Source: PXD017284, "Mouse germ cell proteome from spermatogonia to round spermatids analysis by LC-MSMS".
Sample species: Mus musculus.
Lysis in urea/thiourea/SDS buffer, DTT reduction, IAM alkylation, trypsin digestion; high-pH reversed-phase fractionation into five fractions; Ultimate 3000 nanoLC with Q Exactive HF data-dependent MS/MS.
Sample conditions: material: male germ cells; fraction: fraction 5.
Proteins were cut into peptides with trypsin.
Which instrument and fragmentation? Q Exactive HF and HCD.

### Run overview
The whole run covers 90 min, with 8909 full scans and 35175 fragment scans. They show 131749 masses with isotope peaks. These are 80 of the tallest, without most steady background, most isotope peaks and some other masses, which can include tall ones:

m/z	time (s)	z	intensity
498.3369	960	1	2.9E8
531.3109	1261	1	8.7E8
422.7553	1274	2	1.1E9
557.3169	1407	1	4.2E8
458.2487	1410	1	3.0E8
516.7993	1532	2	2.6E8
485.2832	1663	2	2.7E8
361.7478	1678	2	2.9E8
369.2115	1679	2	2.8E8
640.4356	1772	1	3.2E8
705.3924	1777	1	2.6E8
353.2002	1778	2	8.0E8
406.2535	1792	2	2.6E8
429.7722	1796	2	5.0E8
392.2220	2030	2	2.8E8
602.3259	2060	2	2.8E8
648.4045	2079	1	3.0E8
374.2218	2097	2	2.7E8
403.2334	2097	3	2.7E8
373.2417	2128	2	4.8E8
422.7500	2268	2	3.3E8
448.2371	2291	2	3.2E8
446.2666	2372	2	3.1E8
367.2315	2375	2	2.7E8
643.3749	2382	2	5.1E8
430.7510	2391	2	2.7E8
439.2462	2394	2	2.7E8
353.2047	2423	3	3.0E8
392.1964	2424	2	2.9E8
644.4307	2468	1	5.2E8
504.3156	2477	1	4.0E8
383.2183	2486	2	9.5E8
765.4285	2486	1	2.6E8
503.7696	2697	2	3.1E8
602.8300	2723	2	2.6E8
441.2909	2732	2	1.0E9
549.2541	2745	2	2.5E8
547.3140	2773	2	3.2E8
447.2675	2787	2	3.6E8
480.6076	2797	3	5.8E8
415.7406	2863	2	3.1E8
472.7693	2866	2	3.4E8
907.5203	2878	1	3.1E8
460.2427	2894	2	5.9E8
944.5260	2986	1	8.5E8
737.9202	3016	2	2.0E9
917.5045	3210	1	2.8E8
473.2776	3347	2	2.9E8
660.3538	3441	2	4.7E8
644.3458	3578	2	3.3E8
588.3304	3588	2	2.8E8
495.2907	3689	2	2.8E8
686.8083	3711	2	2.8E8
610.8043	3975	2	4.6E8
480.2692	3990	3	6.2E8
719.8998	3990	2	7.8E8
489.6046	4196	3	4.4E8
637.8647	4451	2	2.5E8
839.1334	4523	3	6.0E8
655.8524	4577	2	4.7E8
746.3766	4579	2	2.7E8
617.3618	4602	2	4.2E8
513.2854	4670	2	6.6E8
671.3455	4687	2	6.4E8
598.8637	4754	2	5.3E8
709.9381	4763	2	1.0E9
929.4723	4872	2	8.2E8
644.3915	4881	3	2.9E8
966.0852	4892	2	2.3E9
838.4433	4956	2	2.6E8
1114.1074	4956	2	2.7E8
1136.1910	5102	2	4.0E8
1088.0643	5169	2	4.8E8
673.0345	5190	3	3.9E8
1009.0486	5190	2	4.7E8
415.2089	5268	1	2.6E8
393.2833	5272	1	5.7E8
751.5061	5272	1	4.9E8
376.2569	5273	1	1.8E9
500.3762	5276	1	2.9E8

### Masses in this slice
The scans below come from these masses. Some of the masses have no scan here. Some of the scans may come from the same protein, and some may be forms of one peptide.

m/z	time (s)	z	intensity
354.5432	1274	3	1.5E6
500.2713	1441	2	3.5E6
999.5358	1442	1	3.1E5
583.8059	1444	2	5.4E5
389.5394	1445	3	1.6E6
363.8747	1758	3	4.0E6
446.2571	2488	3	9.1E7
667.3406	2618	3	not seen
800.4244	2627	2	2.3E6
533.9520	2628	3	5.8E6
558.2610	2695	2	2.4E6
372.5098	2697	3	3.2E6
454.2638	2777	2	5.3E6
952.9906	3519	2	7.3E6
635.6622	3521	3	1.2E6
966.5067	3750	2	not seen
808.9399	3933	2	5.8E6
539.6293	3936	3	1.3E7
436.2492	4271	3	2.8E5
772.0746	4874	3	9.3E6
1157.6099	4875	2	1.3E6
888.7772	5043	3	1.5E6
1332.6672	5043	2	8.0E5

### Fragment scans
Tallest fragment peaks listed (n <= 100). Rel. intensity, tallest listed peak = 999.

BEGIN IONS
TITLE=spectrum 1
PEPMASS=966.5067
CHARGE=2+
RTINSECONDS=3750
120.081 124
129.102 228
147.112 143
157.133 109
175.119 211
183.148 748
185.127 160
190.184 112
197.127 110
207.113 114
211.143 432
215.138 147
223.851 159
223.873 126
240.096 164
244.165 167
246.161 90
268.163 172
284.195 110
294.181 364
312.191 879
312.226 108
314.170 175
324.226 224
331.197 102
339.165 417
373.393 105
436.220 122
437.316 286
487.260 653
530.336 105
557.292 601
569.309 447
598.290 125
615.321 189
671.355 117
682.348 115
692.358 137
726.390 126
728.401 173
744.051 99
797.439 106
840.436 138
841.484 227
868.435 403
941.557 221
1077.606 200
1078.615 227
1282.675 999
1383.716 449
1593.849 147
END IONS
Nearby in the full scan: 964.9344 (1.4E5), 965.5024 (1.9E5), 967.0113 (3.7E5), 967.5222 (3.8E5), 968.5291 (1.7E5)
Possible identities:
1. (pyro)-QQVPITPVSQWKPESPK (0.99)
Peaks accounted for:
- 1282.68: y(11)
- 312.19: int PIT
- 557.29: y(5)
- 1383.72: y(12)
- 339.17: b(3)
- 294.18: int PIT-H2O
- 129.10: y(1)-H2O
- 314.17: y(3)-NH3
- 244.17: y(2)
- 240.10: b(2)
- 1593.85: y(14)
- 147.11: y(1)
- 692.36: y(12)(2+)
- 726.39: int PVSQWK
- 436.22: b(4)
- 797.44: y(14)(2+)
- 331.20: y(3)

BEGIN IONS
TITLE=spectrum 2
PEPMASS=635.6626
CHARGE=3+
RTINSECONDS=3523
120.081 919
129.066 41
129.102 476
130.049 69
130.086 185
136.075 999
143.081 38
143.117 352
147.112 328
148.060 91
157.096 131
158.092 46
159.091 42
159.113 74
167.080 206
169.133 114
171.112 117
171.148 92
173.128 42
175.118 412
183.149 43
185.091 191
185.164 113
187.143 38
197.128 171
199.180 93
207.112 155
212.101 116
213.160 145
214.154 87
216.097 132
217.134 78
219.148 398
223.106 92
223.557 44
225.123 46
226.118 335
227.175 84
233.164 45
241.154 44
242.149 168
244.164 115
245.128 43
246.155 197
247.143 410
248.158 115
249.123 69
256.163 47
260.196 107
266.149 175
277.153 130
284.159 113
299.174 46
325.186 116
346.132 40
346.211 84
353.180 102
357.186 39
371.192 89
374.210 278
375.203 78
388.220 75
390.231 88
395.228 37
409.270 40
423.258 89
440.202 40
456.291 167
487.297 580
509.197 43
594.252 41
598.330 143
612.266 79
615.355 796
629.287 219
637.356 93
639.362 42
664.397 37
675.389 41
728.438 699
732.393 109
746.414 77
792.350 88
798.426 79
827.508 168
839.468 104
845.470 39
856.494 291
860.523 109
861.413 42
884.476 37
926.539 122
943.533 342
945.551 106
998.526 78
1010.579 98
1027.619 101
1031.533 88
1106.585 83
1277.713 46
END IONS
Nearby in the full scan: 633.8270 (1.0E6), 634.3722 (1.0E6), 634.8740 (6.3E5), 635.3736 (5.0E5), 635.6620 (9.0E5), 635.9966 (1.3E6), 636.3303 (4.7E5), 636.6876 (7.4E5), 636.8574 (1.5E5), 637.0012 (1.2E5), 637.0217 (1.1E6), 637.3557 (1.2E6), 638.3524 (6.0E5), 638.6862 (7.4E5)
Possible identities:
1. GLPSVSSGNYSQLQLQAR (0.99)
Peaks accounted for:
- 136.08: Y immonium
- 615.36: y(5)
- 728.44: y(6)
- 487.30: y(4)
- 175.12: y(1)
- 143.12: a(2)
- 943.53: y(8)
- 856.49: y(7)
- 374.21: y(3)
- 246.16: y(2)
- 266.15: int PSV-H2O
- 598.33: y(5)-NH3
- 171.11: b(2)
- 284.16: int PSV
- 839.47: y(7)-NH3
- 371.19: int PSVS
- 1106.59: y(9)
- 158.09: y(1)-NH3
- 346.13: int SSGN
- 357.19: y(3)-NH3

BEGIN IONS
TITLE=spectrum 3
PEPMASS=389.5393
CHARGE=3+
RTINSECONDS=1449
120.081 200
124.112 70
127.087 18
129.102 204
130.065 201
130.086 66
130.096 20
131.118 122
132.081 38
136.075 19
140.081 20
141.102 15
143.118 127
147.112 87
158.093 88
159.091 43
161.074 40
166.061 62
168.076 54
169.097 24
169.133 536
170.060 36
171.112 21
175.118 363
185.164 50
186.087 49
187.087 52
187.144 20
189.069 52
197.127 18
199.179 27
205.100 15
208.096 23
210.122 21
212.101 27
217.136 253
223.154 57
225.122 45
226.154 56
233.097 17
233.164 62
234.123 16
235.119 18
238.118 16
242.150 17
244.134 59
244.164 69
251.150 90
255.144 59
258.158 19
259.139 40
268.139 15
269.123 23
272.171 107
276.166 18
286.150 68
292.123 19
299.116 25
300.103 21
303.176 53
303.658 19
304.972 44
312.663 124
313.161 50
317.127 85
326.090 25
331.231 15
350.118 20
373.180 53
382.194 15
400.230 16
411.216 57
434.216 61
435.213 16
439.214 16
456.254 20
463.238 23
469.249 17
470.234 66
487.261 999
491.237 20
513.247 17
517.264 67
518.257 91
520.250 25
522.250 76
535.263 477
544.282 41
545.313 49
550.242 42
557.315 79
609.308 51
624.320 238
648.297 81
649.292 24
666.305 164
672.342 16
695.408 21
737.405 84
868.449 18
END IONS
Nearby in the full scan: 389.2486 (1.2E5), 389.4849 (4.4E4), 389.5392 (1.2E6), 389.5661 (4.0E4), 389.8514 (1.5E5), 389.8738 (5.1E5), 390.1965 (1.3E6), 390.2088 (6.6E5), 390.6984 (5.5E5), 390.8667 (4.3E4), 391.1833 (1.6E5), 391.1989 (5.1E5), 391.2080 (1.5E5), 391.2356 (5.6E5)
Possible identities:
1. IQGMLHPNTR (0.99)
Peaks accounted for:
- 487.26: y(4)
- 175.12: y(1)
- 624.32: y(5)
- 312.66: y(5)(2+)
- 518.26: y(9)-H2O(2+)
- 158.09: y(1)-NH3
- 317.13: int QGM
- 737.41: y(6)
- 470.23: y(4)-NH3
- 244.13: y(4)(2+)
- 373.18: y(3)-NH3
- 225.12: b(2)-NH3
- 259.14: y(2)-NH3
- 463.24: y(8)(2+)
- 258.16: y(2)-H2O
- 303.66: y(5)-H2O(2+)
- 276.17: y(2)
- 868.45: y(7)
- 242.15: b(2)
- 469.25: y(4)-H2O
- 439.21: int GMLH

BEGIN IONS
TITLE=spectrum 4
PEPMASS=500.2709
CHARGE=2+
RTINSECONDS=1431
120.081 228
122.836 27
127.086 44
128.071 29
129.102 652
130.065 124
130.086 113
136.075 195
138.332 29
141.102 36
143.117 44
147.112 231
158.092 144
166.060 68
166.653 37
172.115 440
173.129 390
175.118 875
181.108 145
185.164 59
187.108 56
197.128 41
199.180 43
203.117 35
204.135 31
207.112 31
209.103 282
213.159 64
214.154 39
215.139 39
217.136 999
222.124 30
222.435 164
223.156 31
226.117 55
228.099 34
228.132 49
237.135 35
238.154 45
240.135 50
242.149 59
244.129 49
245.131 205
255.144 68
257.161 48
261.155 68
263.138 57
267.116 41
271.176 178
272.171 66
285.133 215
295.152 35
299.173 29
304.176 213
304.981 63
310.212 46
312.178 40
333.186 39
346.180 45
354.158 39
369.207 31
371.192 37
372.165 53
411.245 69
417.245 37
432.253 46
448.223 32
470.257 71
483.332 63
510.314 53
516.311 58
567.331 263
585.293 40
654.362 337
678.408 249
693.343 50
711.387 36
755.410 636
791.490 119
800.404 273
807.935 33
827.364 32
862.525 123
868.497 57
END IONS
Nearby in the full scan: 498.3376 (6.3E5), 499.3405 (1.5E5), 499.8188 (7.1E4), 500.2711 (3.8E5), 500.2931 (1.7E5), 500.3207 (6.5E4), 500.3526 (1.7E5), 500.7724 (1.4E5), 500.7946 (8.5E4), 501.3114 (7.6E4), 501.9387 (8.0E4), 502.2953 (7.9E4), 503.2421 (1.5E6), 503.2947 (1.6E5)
Possible identities:
1. MLTSGVVHR (0.99)
Peaks accounted for:
- 217.14: a(2)
- 175.12: y(1)
- 755.41: y(7)
- 654.36: y(6)
- 567.33: y(5)
- 245.13: b(2)
- 158.09: y(1)-NH3
- 411.25: y(3)
- 868.50: y(8)
- 226.12: int SGV-H2O
- 510.31: y(4)
- 244.13: int SGV
- 346.18: b(3)
- 312.18: y(2)
- 295.15: y(2)-NH3
- 369.21: y(7)-H2O(2+)

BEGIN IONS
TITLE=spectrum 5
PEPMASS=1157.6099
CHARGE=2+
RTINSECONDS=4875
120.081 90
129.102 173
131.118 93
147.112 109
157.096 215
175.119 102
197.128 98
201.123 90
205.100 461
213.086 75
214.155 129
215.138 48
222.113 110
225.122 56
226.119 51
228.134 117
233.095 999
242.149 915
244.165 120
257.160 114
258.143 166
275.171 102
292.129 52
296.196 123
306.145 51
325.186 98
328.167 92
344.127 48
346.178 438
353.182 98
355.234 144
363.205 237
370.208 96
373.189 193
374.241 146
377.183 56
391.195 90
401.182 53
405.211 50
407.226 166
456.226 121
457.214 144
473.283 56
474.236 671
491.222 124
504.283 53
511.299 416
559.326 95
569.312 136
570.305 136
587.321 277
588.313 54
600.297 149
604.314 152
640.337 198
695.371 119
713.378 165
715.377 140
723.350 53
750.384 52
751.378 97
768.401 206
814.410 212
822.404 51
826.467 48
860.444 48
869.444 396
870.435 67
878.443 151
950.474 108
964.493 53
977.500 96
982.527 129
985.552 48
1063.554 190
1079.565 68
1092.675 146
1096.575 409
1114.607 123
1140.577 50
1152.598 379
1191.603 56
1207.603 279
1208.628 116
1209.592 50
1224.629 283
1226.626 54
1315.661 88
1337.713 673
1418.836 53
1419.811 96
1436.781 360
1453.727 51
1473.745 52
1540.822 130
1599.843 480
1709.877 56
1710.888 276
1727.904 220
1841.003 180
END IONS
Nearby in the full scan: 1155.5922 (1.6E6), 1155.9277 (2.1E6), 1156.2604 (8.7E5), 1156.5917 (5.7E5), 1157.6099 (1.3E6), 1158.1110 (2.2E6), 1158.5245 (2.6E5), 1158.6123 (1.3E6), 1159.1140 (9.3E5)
Possible identities:
1. TMLQIQYVLQNLTQEHVQK (0.99)
Peaks accounted for:
- 233.10: b(2)
- 242.15: int LQ
- 1337.71: y(11)
- 474.24: b(4)
- 1599.84: y(13)
- 205.10: a(2)
- 346.18: b(3)
- 511.30: y(4)
- 1096.58: y(9)
- 869.44: y(7)
- 1436.78: y(12)
- 1224.63: y(10)
- 1207.60: y(10)-NH3
- 587.32: b(5)
- 1710.89: y(14)-NH3
- 1727.90: y(14)
- 768.40: y(6)
- 640.34: y(5)
- 373.19: int MLQ
- 1841.00: y(15)
- 129.10: y(1)-H2O
- 258.14: y(2)-NH3
- 878.44: b(7)
- 374.24: y(3)
- 355.23: int LQI
- 457.21: b(4)-NH3
- 715.38: b(6)
- 569.31: b(5)-H2O
- 214.16: int LQ-CO
- 982.53: y(8)
- 456.23: b(4)-H2O
- 228.13: int NL
- 257.16: y(2)-H2O
- 147.11: y(1)
- 275.17: y(2)
- 197.13: int LT-H2O
- 751.38: y(6)-NH3
- 370.21: int QIQ
- 977.50: b(8)
- 559.33: a(5)
- 328.17: b(3)-H2O
- 391.20: int QYV
- 1315.66: b(11)-NH3
- 1709.88: y(14)-H2O
- 504.28: int IQYV
- 292.13: int QY
- 750.38: y(6)-H2O
- 405.21: int IQY
- 215.14: int LT

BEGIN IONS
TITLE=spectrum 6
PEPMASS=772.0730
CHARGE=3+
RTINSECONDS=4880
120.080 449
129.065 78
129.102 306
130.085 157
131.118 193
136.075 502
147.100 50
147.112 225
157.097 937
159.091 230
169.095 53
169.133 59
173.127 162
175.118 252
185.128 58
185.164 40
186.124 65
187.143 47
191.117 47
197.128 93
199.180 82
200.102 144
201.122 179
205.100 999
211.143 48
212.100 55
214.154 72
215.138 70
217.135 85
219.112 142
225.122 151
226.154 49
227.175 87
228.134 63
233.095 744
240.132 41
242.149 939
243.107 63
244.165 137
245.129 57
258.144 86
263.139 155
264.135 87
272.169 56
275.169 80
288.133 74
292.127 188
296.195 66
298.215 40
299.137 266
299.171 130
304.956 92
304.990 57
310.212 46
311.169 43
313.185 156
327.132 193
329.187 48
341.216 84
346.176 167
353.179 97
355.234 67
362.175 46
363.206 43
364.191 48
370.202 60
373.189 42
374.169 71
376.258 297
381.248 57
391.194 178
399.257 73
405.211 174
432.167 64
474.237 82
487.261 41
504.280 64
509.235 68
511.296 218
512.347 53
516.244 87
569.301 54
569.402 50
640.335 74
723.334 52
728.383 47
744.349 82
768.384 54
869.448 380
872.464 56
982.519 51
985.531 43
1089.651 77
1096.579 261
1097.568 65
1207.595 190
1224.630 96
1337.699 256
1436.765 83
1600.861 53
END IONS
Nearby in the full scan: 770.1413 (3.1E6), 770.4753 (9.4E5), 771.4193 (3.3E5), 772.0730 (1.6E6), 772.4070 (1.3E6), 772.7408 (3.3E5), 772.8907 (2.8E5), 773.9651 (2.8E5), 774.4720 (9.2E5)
Same neutral mass as scan 5, at another charge and at about the same time. The peaks in common include scan 5's y(5), y(6), y(7), y(8), y(9), y(10), y(11) and y(12).
Possible identities:
1. TMLQIQYVLQNLTQEHVQK (0.99)
Peaks accounted for:
- 205.10: a(2)
- 233.10: b(2)
- 136.08: Y immonium
- 869.45: y(7)
- 129.10: y(1)-H2O
- 1096.58: y(9)
- 1337.70: y(11)
- 147.11: y(1)
- 511.30: y(4)
- 1207.60: y(10)-NH3
- 391.19: int QYV
- 405.21: int IQY
- 346.18: b(3)
- 130.09: y(1)-NH3
- 1224.63: y(10)
- 258.14: y(2)-NH3
- 341.22: int VLQ
- 1436.77: y(12)
- 474.24: b(4)
- 275.17: y(2)
- 640.34: y(5)
- 355.23: int LQI
- 504.28: int IQYV
- 569.30: b(5)-H2O
- 768.38: y(6)
- 982.52: y(8)
- 373.19: int MLQ

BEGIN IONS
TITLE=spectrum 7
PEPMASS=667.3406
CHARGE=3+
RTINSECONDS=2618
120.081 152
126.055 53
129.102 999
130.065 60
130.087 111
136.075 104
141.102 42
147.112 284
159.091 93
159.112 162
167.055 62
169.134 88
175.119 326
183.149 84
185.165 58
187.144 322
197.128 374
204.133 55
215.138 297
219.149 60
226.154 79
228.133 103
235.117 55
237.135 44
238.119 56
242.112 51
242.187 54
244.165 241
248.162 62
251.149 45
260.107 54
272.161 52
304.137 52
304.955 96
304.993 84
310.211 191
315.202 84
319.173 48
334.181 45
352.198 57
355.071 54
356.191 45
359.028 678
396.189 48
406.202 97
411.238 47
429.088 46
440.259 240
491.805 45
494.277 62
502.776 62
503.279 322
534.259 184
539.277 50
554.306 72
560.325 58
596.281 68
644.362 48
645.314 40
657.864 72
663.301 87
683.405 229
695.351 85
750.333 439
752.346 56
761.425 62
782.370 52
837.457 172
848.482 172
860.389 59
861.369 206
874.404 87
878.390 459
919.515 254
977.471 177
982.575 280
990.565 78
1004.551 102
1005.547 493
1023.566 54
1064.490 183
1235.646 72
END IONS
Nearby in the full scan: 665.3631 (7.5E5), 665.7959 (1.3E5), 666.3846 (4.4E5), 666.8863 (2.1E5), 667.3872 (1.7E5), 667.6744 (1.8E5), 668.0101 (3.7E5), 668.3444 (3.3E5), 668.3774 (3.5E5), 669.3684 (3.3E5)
Possible identities:
1. KLPPGSWAVSVQSEQSGSR (0.99)
Peaks accounted for:
- 1005.55: b(10)-H2O
- 878.39: y(8)
- 750.33: y(7)
- 175.12: y(1)
- 503.28: b(10)-H2O(2+)
- 861.37: y(8)-NH3
- 534.26: y(5)
- 1064.49: y(10)
- 977.47: y(9)
- 837.46: b(8)
- 406.20: y(4)
- 159.09: W immonium
- 663.30: y(6)
- 596.28: int PPGSWA
- 860.39: y(8)-H2O
- 242.19: b(2)
- 1023.57: b(10)
- 242.11: int PGS
- 319.17: y(3)

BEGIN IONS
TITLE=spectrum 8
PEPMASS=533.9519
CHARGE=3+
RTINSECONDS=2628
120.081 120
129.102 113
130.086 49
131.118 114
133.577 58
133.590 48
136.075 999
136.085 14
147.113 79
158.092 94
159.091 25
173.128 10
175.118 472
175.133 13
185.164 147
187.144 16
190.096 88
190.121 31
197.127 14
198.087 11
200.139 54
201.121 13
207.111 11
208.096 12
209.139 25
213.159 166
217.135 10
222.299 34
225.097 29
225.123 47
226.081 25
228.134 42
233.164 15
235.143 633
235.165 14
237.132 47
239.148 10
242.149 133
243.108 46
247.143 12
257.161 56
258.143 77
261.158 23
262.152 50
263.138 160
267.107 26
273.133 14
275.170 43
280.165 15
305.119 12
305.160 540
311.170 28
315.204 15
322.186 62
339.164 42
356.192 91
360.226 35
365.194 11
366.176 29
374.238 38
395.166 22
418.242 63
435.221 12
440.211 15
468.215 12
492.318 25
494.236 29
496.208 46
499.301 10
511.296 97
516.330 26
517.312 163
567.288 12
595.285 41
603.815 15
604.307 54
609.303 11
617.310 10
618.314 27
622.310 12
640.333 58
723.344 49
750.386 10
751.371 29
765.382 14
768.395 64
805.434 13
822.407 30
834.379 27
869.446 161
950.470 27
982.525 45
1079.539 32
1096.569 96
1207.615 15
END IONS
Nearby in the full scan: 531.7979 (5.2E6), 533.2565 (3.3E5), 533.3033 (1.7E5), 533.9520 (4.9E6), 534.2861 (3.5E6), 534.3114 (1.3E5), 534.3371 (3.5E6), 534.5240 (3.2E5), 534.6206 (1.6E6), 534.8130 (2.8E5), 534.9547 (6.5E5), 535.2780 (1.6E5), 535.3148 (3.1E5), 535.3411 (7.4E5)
Relative to scan 6, this peptide measures about 714.36 Da lighter. Recurring here: scan 6's y(1), y(2), y(4), y(5), y(6), y(7), y(8) and y(9).
Possible identities:
1. YVLQNLTQEHVQK (0.99)
Peaks accounted for:
- 136.08: Y immonium
- 235.14: a(2)
- 213.16: int VL
- 869.45: y(7)
- 263.14: b(2)
- 185.16: int VL-CO
- 242.15: int LQ
- 129.10: y(1)-H2O
- 511.30: y(4)
- 1096.57: y(9)
- 356.19: int LQN
- 147.11: y(1)
- 258.14: y(2)-NH3
- 768.40: y(6)
- 640.33: y(5)
- 257.16: y(2)-H2O
- 200.14: int NL-CO
- 604.31: y(10)-NH3(2+)
- 130.09: y(1)-NH3
- 237.13: int HV
- 243.11: int QN
- 982.53: y(8)
- 275.17: y(2)
- 228.13: int NL
- 374.24: y(3)
- 1079.54: y(9)-NH3
- 751.37: y(6)-NH3
- 366.18: int EHV
- 494.24: int QEHV
- 267.11: int EH
- 209.14: int HV-CO
- 395.17: int QEH
- 603.82: y(10)-H2O(2+)
- 435.22: y(7)(2+)
- 365.19: int HVQ
- 750.39: y(6)-H2O

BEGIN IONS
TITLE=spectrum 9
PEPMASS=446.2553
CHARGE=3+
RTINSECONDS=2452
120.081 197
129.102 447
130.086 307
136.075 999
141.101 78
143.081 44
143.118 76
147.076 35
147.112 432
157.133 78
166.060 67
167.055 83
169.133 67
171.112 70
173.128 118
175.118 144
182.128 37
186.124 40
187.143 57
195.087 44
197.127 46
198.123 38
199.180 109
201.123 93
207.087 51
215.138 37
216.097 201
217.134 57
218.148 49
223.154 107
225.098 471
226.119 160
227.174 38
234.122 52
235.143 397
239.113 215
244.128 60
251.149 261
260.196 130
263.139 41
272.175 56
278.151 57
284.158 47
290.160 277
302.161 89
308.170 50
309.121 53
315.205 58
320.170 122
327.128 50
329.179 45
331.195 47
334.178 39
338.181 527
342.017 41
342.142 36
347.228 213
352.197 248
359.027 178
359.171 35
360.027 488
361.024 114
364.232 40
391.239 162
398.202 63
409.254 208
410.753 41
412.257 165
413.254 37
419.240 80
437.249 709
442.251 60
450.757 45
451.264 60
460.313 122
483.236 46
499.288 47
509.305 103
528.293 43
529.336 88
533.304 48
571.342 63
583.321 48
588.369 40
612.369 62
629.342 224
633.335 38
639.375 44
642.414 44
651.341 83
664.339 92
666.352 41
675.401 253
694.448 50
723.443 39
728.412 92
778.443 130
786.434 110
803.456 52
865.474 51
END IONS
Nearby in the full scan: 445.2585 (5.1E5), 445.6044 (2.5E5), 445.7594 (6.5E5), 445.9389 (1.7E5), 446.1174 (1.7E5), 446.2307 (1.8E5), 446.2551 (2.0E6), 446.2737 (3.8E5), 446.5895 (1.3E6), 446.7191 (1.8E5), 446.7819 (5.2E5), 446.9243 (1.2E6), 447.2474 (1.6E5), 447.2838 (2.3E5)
Possible identities:
1. HSLVPQSQISLK (0.99)
Peaks accounted for:
- 437.25: b(4)
- 338.18: b(3)
- 225.10: b(2)
- 129.10: y(1)-H2O
- 147.11: y(1)
- 130.09: y(1)-NH3
- 675.40: y(6)
- 347.23: y(3)
- 409.25: a(4)
- 260.20: y(2)
- 460.31: y(4)
- 320.17: b(3)-H2O
- 786.43: y(7)-NH3
- 419.24: b(4)-H2O
- 571.34: y(5)-NH3
- 442.25: y(8)-NH3(2+)
- 803.46: y(7)
- 207.09: b(2)-H2O
- 450.76: y(8)(2+)
- 329.18: int SQI
- 588.37: y(5)

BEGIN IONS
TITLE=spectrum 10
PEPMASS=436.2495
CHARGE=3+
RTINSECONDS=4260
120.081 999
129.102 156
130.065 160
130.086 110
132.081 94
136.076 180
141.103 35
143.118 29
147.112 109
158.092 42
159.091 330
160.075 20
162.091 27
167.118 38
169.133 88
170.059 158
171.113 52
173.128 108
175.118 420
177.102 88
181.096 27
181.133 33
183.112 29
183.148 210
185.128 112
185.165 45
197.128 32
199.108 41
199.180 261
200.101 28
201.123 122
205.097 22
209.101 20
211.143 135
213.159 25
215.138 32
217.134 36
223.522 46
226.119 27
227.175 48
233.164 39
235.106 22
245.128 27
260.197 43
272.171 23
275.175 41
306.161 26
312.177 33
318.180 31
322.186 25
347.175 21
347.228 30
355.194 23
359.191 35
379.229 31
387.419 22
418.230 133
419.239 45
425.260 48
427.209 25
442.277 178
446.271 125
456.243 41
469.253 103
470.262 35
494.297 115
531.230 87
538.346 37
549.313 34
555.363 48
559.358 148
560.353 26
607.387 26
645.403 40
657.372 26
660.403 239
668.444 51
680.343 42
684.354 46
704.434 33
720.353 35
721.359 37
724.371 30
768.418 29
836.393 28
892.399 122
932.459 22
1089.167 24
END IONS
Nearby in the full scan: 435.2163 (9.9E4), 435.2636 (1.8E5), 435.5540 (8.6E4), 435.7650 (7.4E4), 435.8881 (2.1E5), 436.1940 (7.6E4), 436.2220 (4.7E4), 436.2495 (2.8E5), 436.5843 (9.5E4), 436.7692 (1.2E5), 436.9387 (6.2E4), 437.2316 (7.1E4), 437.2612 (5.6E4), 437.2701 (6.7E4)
Possible identities:
1. KETPFPLFSIK (0.99)
Peaks accounted for:
- 120.08: F immonium
- 129.10: y(1)-H2O
- 494.30: y(4)
- 130.09: y(1)-NH3
- 147.11: y(1)
- 260.20: y(2)
- 456.24: b(4)
- 359.19: b(3)
- 704.43: y(6)
- 347.23: y(3)
- 607.39: y(5)

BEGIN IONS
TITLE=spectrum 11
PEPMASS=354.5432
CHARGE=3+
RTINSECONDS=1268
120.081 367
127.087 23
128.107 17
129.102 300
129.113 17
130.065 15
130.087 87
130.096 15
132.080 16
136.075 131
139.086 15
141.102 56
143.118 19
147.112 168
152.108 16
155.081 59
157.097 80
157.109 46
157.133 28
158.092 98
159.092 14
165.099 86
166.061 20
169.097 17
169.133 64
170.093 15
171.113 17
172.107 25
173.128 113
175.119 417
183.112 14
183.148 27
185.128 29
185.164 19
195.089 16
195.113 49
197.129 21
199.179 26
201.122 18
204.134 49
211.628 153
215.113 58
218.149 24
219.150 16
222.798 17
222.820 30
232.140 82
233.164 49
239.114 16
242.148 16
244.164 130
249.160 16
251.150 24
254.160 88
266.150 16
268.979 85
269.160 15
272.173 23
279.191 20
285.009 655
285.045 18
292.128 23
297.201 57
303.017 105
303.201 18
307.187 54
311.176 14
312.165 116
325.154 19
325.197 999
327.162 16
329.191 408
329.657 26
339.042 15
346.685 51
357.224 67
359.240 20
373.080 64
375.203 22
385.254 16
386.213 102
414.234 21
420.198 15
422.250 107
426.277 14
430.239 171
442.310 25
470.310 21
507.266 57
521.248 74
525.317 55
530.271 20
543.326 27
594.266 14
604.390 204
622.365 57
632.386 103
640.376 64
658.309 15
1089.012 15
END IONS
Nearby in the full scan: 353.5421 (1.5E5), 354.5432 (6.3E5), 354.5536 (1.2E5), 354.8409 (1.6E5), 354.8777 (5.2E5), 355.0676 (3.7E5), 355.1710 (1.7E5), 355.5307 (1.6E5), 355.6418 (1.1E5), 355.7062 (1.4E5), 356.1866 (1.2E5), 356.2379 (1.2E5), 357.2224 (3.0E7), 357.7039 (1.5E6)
Possible identities:
1. RPAPPLTPGR (0.99)
Peaks accounted for:
- 325.20: b(3)
- 175.12: y(1)
- 329.19: y(3)
- 604.39: a(6)
- 430.24: y(4)
- 211.63: b(4)(2+)
- 312.17: y(3)-NH3
- 422.25: b(4)
- 632.39: b(6)
- 158.09: y(1)-NH3
- 254.16: b(2)
- 165.10: y(3)(2+)
- 232.14: y(2)
- 640.38: y(6)
- 155.08: int PG
- 215.11: y(2)-NH3
- 297.20: a(3)
- 622.37: y(6)-H2O
- 141.10: int PA-CO
- 525.32: y(5)-H2O
- 307.19: b(3)-H2O
- 195.11: int PP
- 157.11: y(1)-H2O
- 543.33: y(5)
- 251.15: b(5)-H2O(2+)
- 127.09: int PG-CO
- 129.11: a(1)
- 169.10: int PA
- 266.15: int PAP

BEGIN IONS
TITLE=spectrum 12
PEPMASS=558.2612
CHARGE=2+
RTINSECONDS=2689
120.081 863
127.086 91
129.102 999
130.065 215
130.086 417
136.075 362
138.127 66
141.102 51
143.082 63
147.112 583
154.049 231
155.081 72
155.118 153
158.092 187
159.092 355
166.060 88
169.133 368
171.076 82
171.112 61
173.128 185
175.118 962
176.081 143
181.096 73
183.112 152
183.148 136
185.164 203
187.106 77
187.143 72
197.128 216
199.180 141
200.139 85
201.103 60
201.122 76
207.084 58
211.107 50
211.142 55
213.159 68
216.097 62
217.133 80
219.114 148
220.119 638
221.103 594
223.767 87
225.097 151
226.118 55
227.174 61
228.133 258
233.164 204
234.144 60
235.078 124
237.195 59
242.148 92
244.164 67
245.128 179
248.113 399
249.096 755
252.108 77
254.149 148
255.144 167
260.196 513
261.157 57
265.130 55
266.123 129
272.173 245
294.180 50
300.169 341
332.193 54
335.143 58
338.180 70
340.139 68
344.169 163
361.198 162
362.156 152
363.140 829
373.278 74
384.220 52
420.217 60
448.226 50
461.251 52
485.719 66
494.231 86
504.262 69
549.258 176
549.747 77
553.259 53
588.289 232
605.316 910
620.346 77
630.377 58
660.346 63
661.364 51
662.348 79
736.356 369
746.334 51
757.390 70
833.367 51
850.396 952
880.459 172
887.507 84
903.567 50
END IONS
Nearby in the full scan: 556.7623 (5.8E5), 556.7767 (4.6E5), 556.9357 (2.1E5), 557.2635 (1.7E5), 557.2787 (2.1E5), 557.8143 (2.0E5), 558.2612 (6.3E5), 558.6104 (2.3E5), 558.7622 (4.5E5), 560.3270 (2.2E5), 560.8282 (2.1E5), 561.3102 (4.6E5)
Possible identities:
1. QHNMPFWR (0.99)
Peaks accounted for:
- 175.12: y(1)
- 850.40: y(6)
- 605.32: y(4)
- 120.08: F immonium
- 363.14: b(3)-NH3
- 249.10: b(2)-NH3
- 248.11: b(2)-H2O
- 736.36: y(5)
- 159.09: W immonium
- 588.29: y(4)-NH3
- 158.09: y(1)-NH3
- 245.13: int PF
- 549.26: prec-H2O(2+)
- 344.17: y(2)-NH3
- 361.20: y(2)
- 362.16: b(3)-H2O
- 266.12: b(2)
- 494.23: y(7)(2+)
- 217.13: int PF-CO
- 252.11: int HN
- 549.75: prec-NH3(2+)
- 485.72: y(7)-NH3(2+)
- 833.37: y(6)-NH3

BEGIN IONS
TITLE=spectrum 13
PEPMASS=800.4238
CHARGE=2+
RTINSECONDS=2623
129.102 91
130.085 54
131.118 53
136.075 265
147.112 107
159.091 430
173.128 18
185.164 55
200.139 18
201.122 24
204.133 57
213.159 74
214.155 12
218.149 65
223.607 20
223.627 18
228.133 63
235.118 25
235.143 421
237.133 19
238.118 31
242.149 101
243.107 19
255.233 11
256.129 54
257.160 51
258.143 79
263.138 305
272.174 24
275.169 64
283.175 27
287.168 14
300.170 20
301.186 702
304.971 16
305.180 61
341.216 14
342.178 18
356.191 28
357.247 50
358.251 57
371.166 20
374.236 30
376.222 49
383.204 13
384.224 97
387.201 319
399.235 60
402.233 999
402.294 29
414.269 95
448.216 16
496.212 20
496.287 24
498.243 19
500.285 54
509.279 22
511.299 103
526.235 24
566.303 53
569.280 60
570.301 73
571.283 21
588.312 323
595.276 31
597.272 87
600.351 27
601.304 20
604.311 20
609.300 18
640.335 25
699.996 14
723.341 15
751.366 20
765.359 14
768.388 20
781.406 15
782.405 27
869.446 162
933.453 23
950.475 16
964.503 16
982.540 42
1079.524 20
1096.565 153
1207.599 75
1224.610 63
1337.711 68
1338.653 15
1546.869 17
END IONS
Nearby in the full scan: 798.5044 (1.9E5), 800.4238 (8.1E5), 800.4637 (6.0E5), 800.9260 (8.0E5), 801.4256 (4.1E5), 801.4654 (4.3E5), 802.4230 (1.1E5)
Same neutral mass as scan 8, at another charge and at about the same time. The peaks in common include scan 8's y(2), y(3), y(4), y(5), y(6), y(7), y(8) and y(9).
Possible identities:
1. YVLQNLTQEHVQK (0.99)
Peaks accounted for:
- 235.14: a(2)
- 263.14: b(2)
- 136.08: Y immonium
- 869.45: y(7)
- 1096.57: y(9)
- 147.11: y(1)
- 511.30: y(4)
- 129.10: y(1)-H2O
- 258.14: y(2)-NH3
- 1207.60: y(10)-NH3
- 1337.71: y(11)
- 275.17: y(2)
- 1224.61: y(10)
- 130.09: y(1)-NH3
- 257.16: y(2)-H2O
- 376.22: b(3)
- 982.54: y(8)
- 374.24: y(3)
- 356.19: int LQN
- 640.34: y(5)
- 601.30: b(5)-NH3
- 751.37: y(6)-NH3
- 496.21: int TQEH
- 768.39: y(6)
- 604.31: y(10)-NH3(2+)
- 964.50: y(8)-H2O
- 341.22: int VLQ

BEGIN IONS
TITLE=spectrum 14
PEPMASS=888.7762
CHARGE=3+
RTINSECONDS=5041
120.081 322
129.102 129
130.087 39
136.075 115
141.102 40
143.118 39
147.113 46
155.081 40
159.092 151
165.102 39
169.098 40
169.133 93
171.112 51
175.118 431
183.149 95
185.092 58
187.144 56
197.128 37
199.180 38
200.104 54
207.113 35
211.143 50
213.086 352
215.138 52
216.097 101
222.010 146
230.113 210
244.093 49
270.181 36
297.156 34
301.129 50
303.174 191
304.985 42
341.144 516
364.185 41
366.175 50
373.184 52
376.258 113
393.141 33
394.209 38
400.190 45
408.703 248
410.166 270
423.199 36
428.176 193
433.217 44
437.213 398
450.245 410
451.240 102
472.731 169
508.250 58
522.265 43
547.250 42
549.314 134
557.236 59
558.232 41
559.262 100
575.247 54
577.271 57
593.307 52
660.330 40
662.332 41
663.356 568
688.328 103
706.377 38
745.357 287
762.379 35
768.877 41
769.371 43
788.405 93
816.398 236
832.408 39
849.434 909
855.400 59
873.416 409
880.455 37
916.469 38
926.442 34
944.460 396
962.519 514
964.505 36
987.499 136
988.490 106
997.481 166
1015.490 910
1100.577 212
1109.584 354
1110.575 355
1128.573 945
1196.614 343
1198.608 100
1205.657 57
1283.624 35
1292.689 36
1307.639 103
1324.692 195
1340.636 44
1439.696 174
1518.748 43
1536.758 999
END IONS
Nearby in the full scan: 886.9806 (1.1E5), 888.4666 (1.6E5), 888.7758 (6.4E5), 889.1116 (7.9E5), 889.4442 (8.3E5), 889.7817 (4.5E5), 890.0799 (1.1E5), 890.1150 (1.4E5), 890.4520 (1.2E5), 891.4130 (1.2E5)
Possible identities:
1. PGPGGGPGPAAGAALPDQSFLWNVFQR (0.99)
Peaks accounted for:
- 1536.76: y(12)
- 1128.57: b(15)
- 1015.49: b(14)
- 849.43: y(6)
- 663.36: y(5)
- 341.14: int PDQ
- 962.52: y(7)
- 175.12: y(1)
- 450.25: y(3)
- 873.42: b(12)
- 944.46: b(13)
- 1110.58: b(15)-H2O
- 1109.58: y(8)
- 213.09: int PD
- 1196.61: y(9)
- 120.08: F immonium
- 745.36: b(10)
- 816.40: b(11)
- 1100.58: a(15)
- 1324.69: y(10)
- 428.18: int PDQS
- 303.17: y(2)
- 1439.70: y(11)
- 997.48: b(14)-H2O
- 159.09: W immonium
- 987.50: y(18)-NH3(2+)
- 549.31: y(4)
- 1307.64: y(10)-NH3
- 688.33: int PDQSFL
- 216.10: int QS
- 559.26: b(8)-H2O
- 183.15: int LP-CO
- 788.41: a(11)
- 855.40: b(12)-H2O
- 185.09: int PD-CO
- 577.27: b(8)
- 200.10: int AAG
- 575.25: int PDQSF
- 301.13: int WN
- 366.18: b(5)
- 211.14: int LP
- 244.09: int DQ
- 433.22: y(3)-NH3
- 1518.75: y(12)-H2O
- 768.88: y(12)(2+)
- 155.08: b(2)
- 169.10: int PA
- 141.10: int PA-CO
- 832.41: y(6)-NH3
- 394.21: int PGPAA
- 916.47: y(16)-NH3(2+)
- 423.20: b(6)
- 297.16: int GPAA
- 926.44: b(13)-H2O

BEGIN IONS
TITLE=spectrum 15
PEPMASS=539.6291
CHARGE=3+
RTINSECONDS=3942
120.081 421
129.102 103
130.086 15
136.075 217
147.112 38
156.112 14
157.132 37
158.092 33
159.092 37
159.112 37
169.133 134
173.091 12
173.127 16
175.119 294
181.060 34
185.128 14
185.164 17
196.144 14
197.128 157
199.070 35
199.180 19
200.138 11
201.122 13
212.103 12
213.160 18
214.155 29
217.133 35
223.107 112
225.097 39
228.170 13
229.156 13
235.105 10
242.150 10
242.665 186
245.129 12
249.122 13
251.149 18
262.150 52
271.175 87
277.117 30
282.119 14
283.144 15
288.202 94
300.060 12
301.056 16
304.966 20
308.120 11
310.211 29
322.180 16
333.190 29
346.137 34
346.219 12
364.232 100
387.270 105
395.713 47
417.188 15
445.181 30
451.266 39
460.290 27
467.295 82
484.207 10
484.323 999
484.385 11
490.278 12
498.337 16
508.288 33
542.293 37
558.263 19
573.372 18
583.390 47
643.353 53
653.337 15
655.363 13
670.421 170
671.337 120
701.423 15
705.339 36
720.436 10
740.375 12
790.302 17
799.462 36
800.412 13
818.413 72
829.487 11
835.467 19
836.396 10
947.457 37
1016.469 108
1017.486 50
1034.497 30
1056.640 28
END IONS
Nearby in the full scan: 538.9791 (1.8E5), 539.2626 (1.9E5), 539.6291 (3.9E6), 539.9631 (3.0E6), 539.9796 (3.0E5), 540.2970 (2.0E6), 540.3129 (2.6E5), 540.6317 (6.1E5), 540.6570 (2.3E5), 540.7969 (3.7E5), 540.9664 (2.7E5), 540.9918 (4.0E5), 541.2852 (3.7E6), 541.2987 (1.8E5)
Possible identities:
1. LLHSGYFESVPVLR (0.99)
Peaks accounted for:
- 484.32: y(4)
- 120.08: F immonium
- 175.12: y(1)
- 136.08: Y immonium
- 242.67: y(4)(2+)
- 670.42: y(6)
- 197.13: int VP
- 169.13: int VP-CO
- 1016.47: b(9)-H2O
- 387.27: y(3)
- 364.23: b(3)
- 288.20: y(2)
- 271.18: y(2)-NH3
- 467.30: y(4)-NH3
- 818.41: b(7)
- 583.39: y(5)
- 451.27: b(4)
- 225.10: int HS
- 947.46: b(8)
- 799.46: y(7)
- 217.13: b(4)-H2O(2+)
- 158.09: y(1)-NH3
- 508.29: b(5)
- 1034.50: b(9)
- 277.12: int FE
- 445.18: int HSGY
- 310.21: int PVL
- 199.18: a(2)
- 251.15: int LH
- 213.16: int VL
- 185.16: int VL-CO
- 653.34: b(6)-H2O
- 282.12: int HSG
- 249.12: int FE-CO
- 800.41: b(7)-H2O
- 490.28: b(5)-H2O
- 346.22: b(3)-H2O
- 308.12: int SGY

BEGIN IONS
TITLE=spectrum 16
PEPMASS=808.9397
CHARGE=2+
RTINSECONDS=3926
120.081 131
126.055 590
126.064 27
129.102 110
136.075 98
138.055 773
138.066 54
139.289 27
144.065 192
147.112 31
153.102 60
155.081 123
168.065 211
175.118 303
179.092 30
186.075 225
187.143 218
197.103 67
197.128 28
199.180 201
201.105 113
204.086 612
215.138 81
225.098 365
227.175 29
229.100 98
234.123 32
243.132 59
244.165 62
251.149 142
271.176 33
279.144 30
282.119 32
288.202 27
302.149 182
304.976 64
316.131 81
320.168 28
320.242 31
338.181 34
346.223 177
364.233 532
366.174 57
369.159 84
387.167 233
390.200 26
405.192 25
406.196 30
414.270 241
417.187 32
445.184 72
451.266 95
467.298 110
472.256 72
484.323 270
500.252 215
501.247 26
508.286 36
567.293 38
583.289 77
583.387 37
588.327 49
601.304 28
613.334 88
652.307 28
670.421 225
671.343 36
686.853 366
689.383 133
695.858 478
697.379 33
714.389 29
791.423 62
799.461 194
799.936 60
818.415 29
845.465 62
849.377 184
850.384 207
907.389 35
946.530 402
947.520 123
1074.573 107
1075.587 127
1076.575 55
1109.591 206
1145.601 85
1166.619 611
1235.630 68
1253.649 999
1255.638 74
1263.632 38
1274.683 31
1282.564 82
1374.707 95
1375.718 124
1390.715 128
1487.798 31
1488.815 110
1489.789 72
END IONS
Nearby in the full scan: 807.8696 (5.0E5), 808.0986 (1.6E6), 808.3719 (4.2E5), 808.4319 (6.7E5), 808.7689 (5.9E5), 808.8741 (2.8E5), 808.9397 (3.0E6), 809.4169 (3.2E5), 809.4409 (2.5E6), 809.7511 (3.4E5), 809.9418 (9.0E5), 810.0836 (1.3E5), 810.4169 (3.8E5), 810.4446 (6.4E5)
The same neutral mass as scan 15, in a different charge state and at about the same time. Recurring here: that scan's b(5), b(7), y(1), y(2), y(4), y(5), y(6) and y(7).
Possible identities:
1. LLHSGYFESVPVLR (0.99)
Peaks accounted for:
- 1253.65: y(11)
- 1166.62: y(10)
- 364.23: b(3)
- 695.86: y(12)(2+)
- 946.53: y(8)
- 686.85: y(12)-H2O(2+)
- 225.10: int HS
- 175.12: y(1)
- 484.32: y(4)
- 670.42: y(6)
- 1109.59: y(9)
- 199.18: a(2)
- 799.46: y(7)
- 346.22: b(3)-H2O
- 251.15: int LH
- 120.08: F immonium
- 1390.72: y(12)
- 467.30: y(4)-NH3
- 136.08: Y immonium
- 451.27: b(4)
- 445.18: int HSGY
- 1235.63: y(11)-H2O
- 197.10: int HS-CO
- 799.94: prec-H2O(2+)
- 583.39: y(5)
- 671.34: b(6)
- 508.29: b(5)
- 338.18: int LHS
- 271.18: y(2)-NH3
- 282.12: int HSG
- 818.42: b(7)
- 227.18: b(2)
- 197.13: int VP
- 320.17: int LHS-H2O
- 288.20: y(2)

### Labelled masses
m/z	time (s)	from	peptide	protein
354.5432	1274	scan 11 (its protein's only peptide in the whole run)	RPAPPLTPGR	Polr3d (rests on one peptide)
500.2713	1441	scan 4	MLTSGVVHR	Dhx38
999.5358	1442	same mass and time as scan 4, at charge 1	MLTSGVVHR	Dhx38
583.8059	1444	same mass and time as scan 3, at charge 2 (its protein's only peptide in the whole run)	IQGMLHPNTR	Lamb2 (rests on one peptide)
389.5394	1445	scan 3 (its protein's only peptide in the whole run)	IQGMLHPNTR	Lamb2 (rests on one peptide)
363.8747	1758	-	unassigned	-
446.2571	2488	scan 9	HSLVPQSQISLK	Caprin2
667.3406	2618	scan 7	KLPPGSWAVSVQSEQSGSR	Caprin2
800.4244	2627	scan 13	YVLQNLTQEHVQK	Caprin2
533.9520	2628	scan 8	YVLQNLTQEHVQK	Caprin2
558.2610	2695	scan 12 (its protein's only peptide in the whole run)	QHNMPFWR	Eya3 (or a close relative) (rests on one peptide)
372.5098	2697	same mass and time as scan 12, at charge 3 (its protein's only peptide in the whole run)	QHNMPFWR	Eya3 (or a close relative) (rests on one peptide)
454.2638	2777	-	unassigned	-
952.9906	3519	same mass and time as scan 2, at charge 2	GLPSVSSGNYSQLQLQAR	Caprin2
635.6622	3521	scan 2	GLPSVSSGNYSQLQLQAR	Caprin2
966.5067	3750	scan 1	(pyro)-QQVPITPVSQWKPESPK	Caprin2
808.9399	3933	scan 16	LLHSGYFESVPVLR	Caprin2
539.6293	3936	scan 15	LLHSGYFESVPVLR	Caprin2
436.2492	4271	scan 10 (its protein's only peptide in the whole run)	KETPFPLFSIK	Phrf1 (rests on one peptide)
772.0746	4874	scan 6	TMLQIQYVLQNLTQEHVQK	Caprin2
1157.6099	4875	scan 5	TMLQIQYVLQNLTQEHVQK	Caprin2
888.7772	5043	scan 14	PGPGGGPGPAAGAALPDQSFLWNVFQR	Pdcd6
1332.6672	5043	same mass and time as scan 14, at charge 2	PGPGGGPGPAAGAALPDQSFLWNVFQR	Pdcd6

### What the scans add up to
- Scans 1, 2, 5, 6, 7, 8, 9, 13, 15 and 16: 7 peptides of Caprin-2 (Caprin2, Q05A80). These scans cover residues 135-153, 227-240, 370-386, 417-435, 465-476 and 794-811 of its 1031 residues.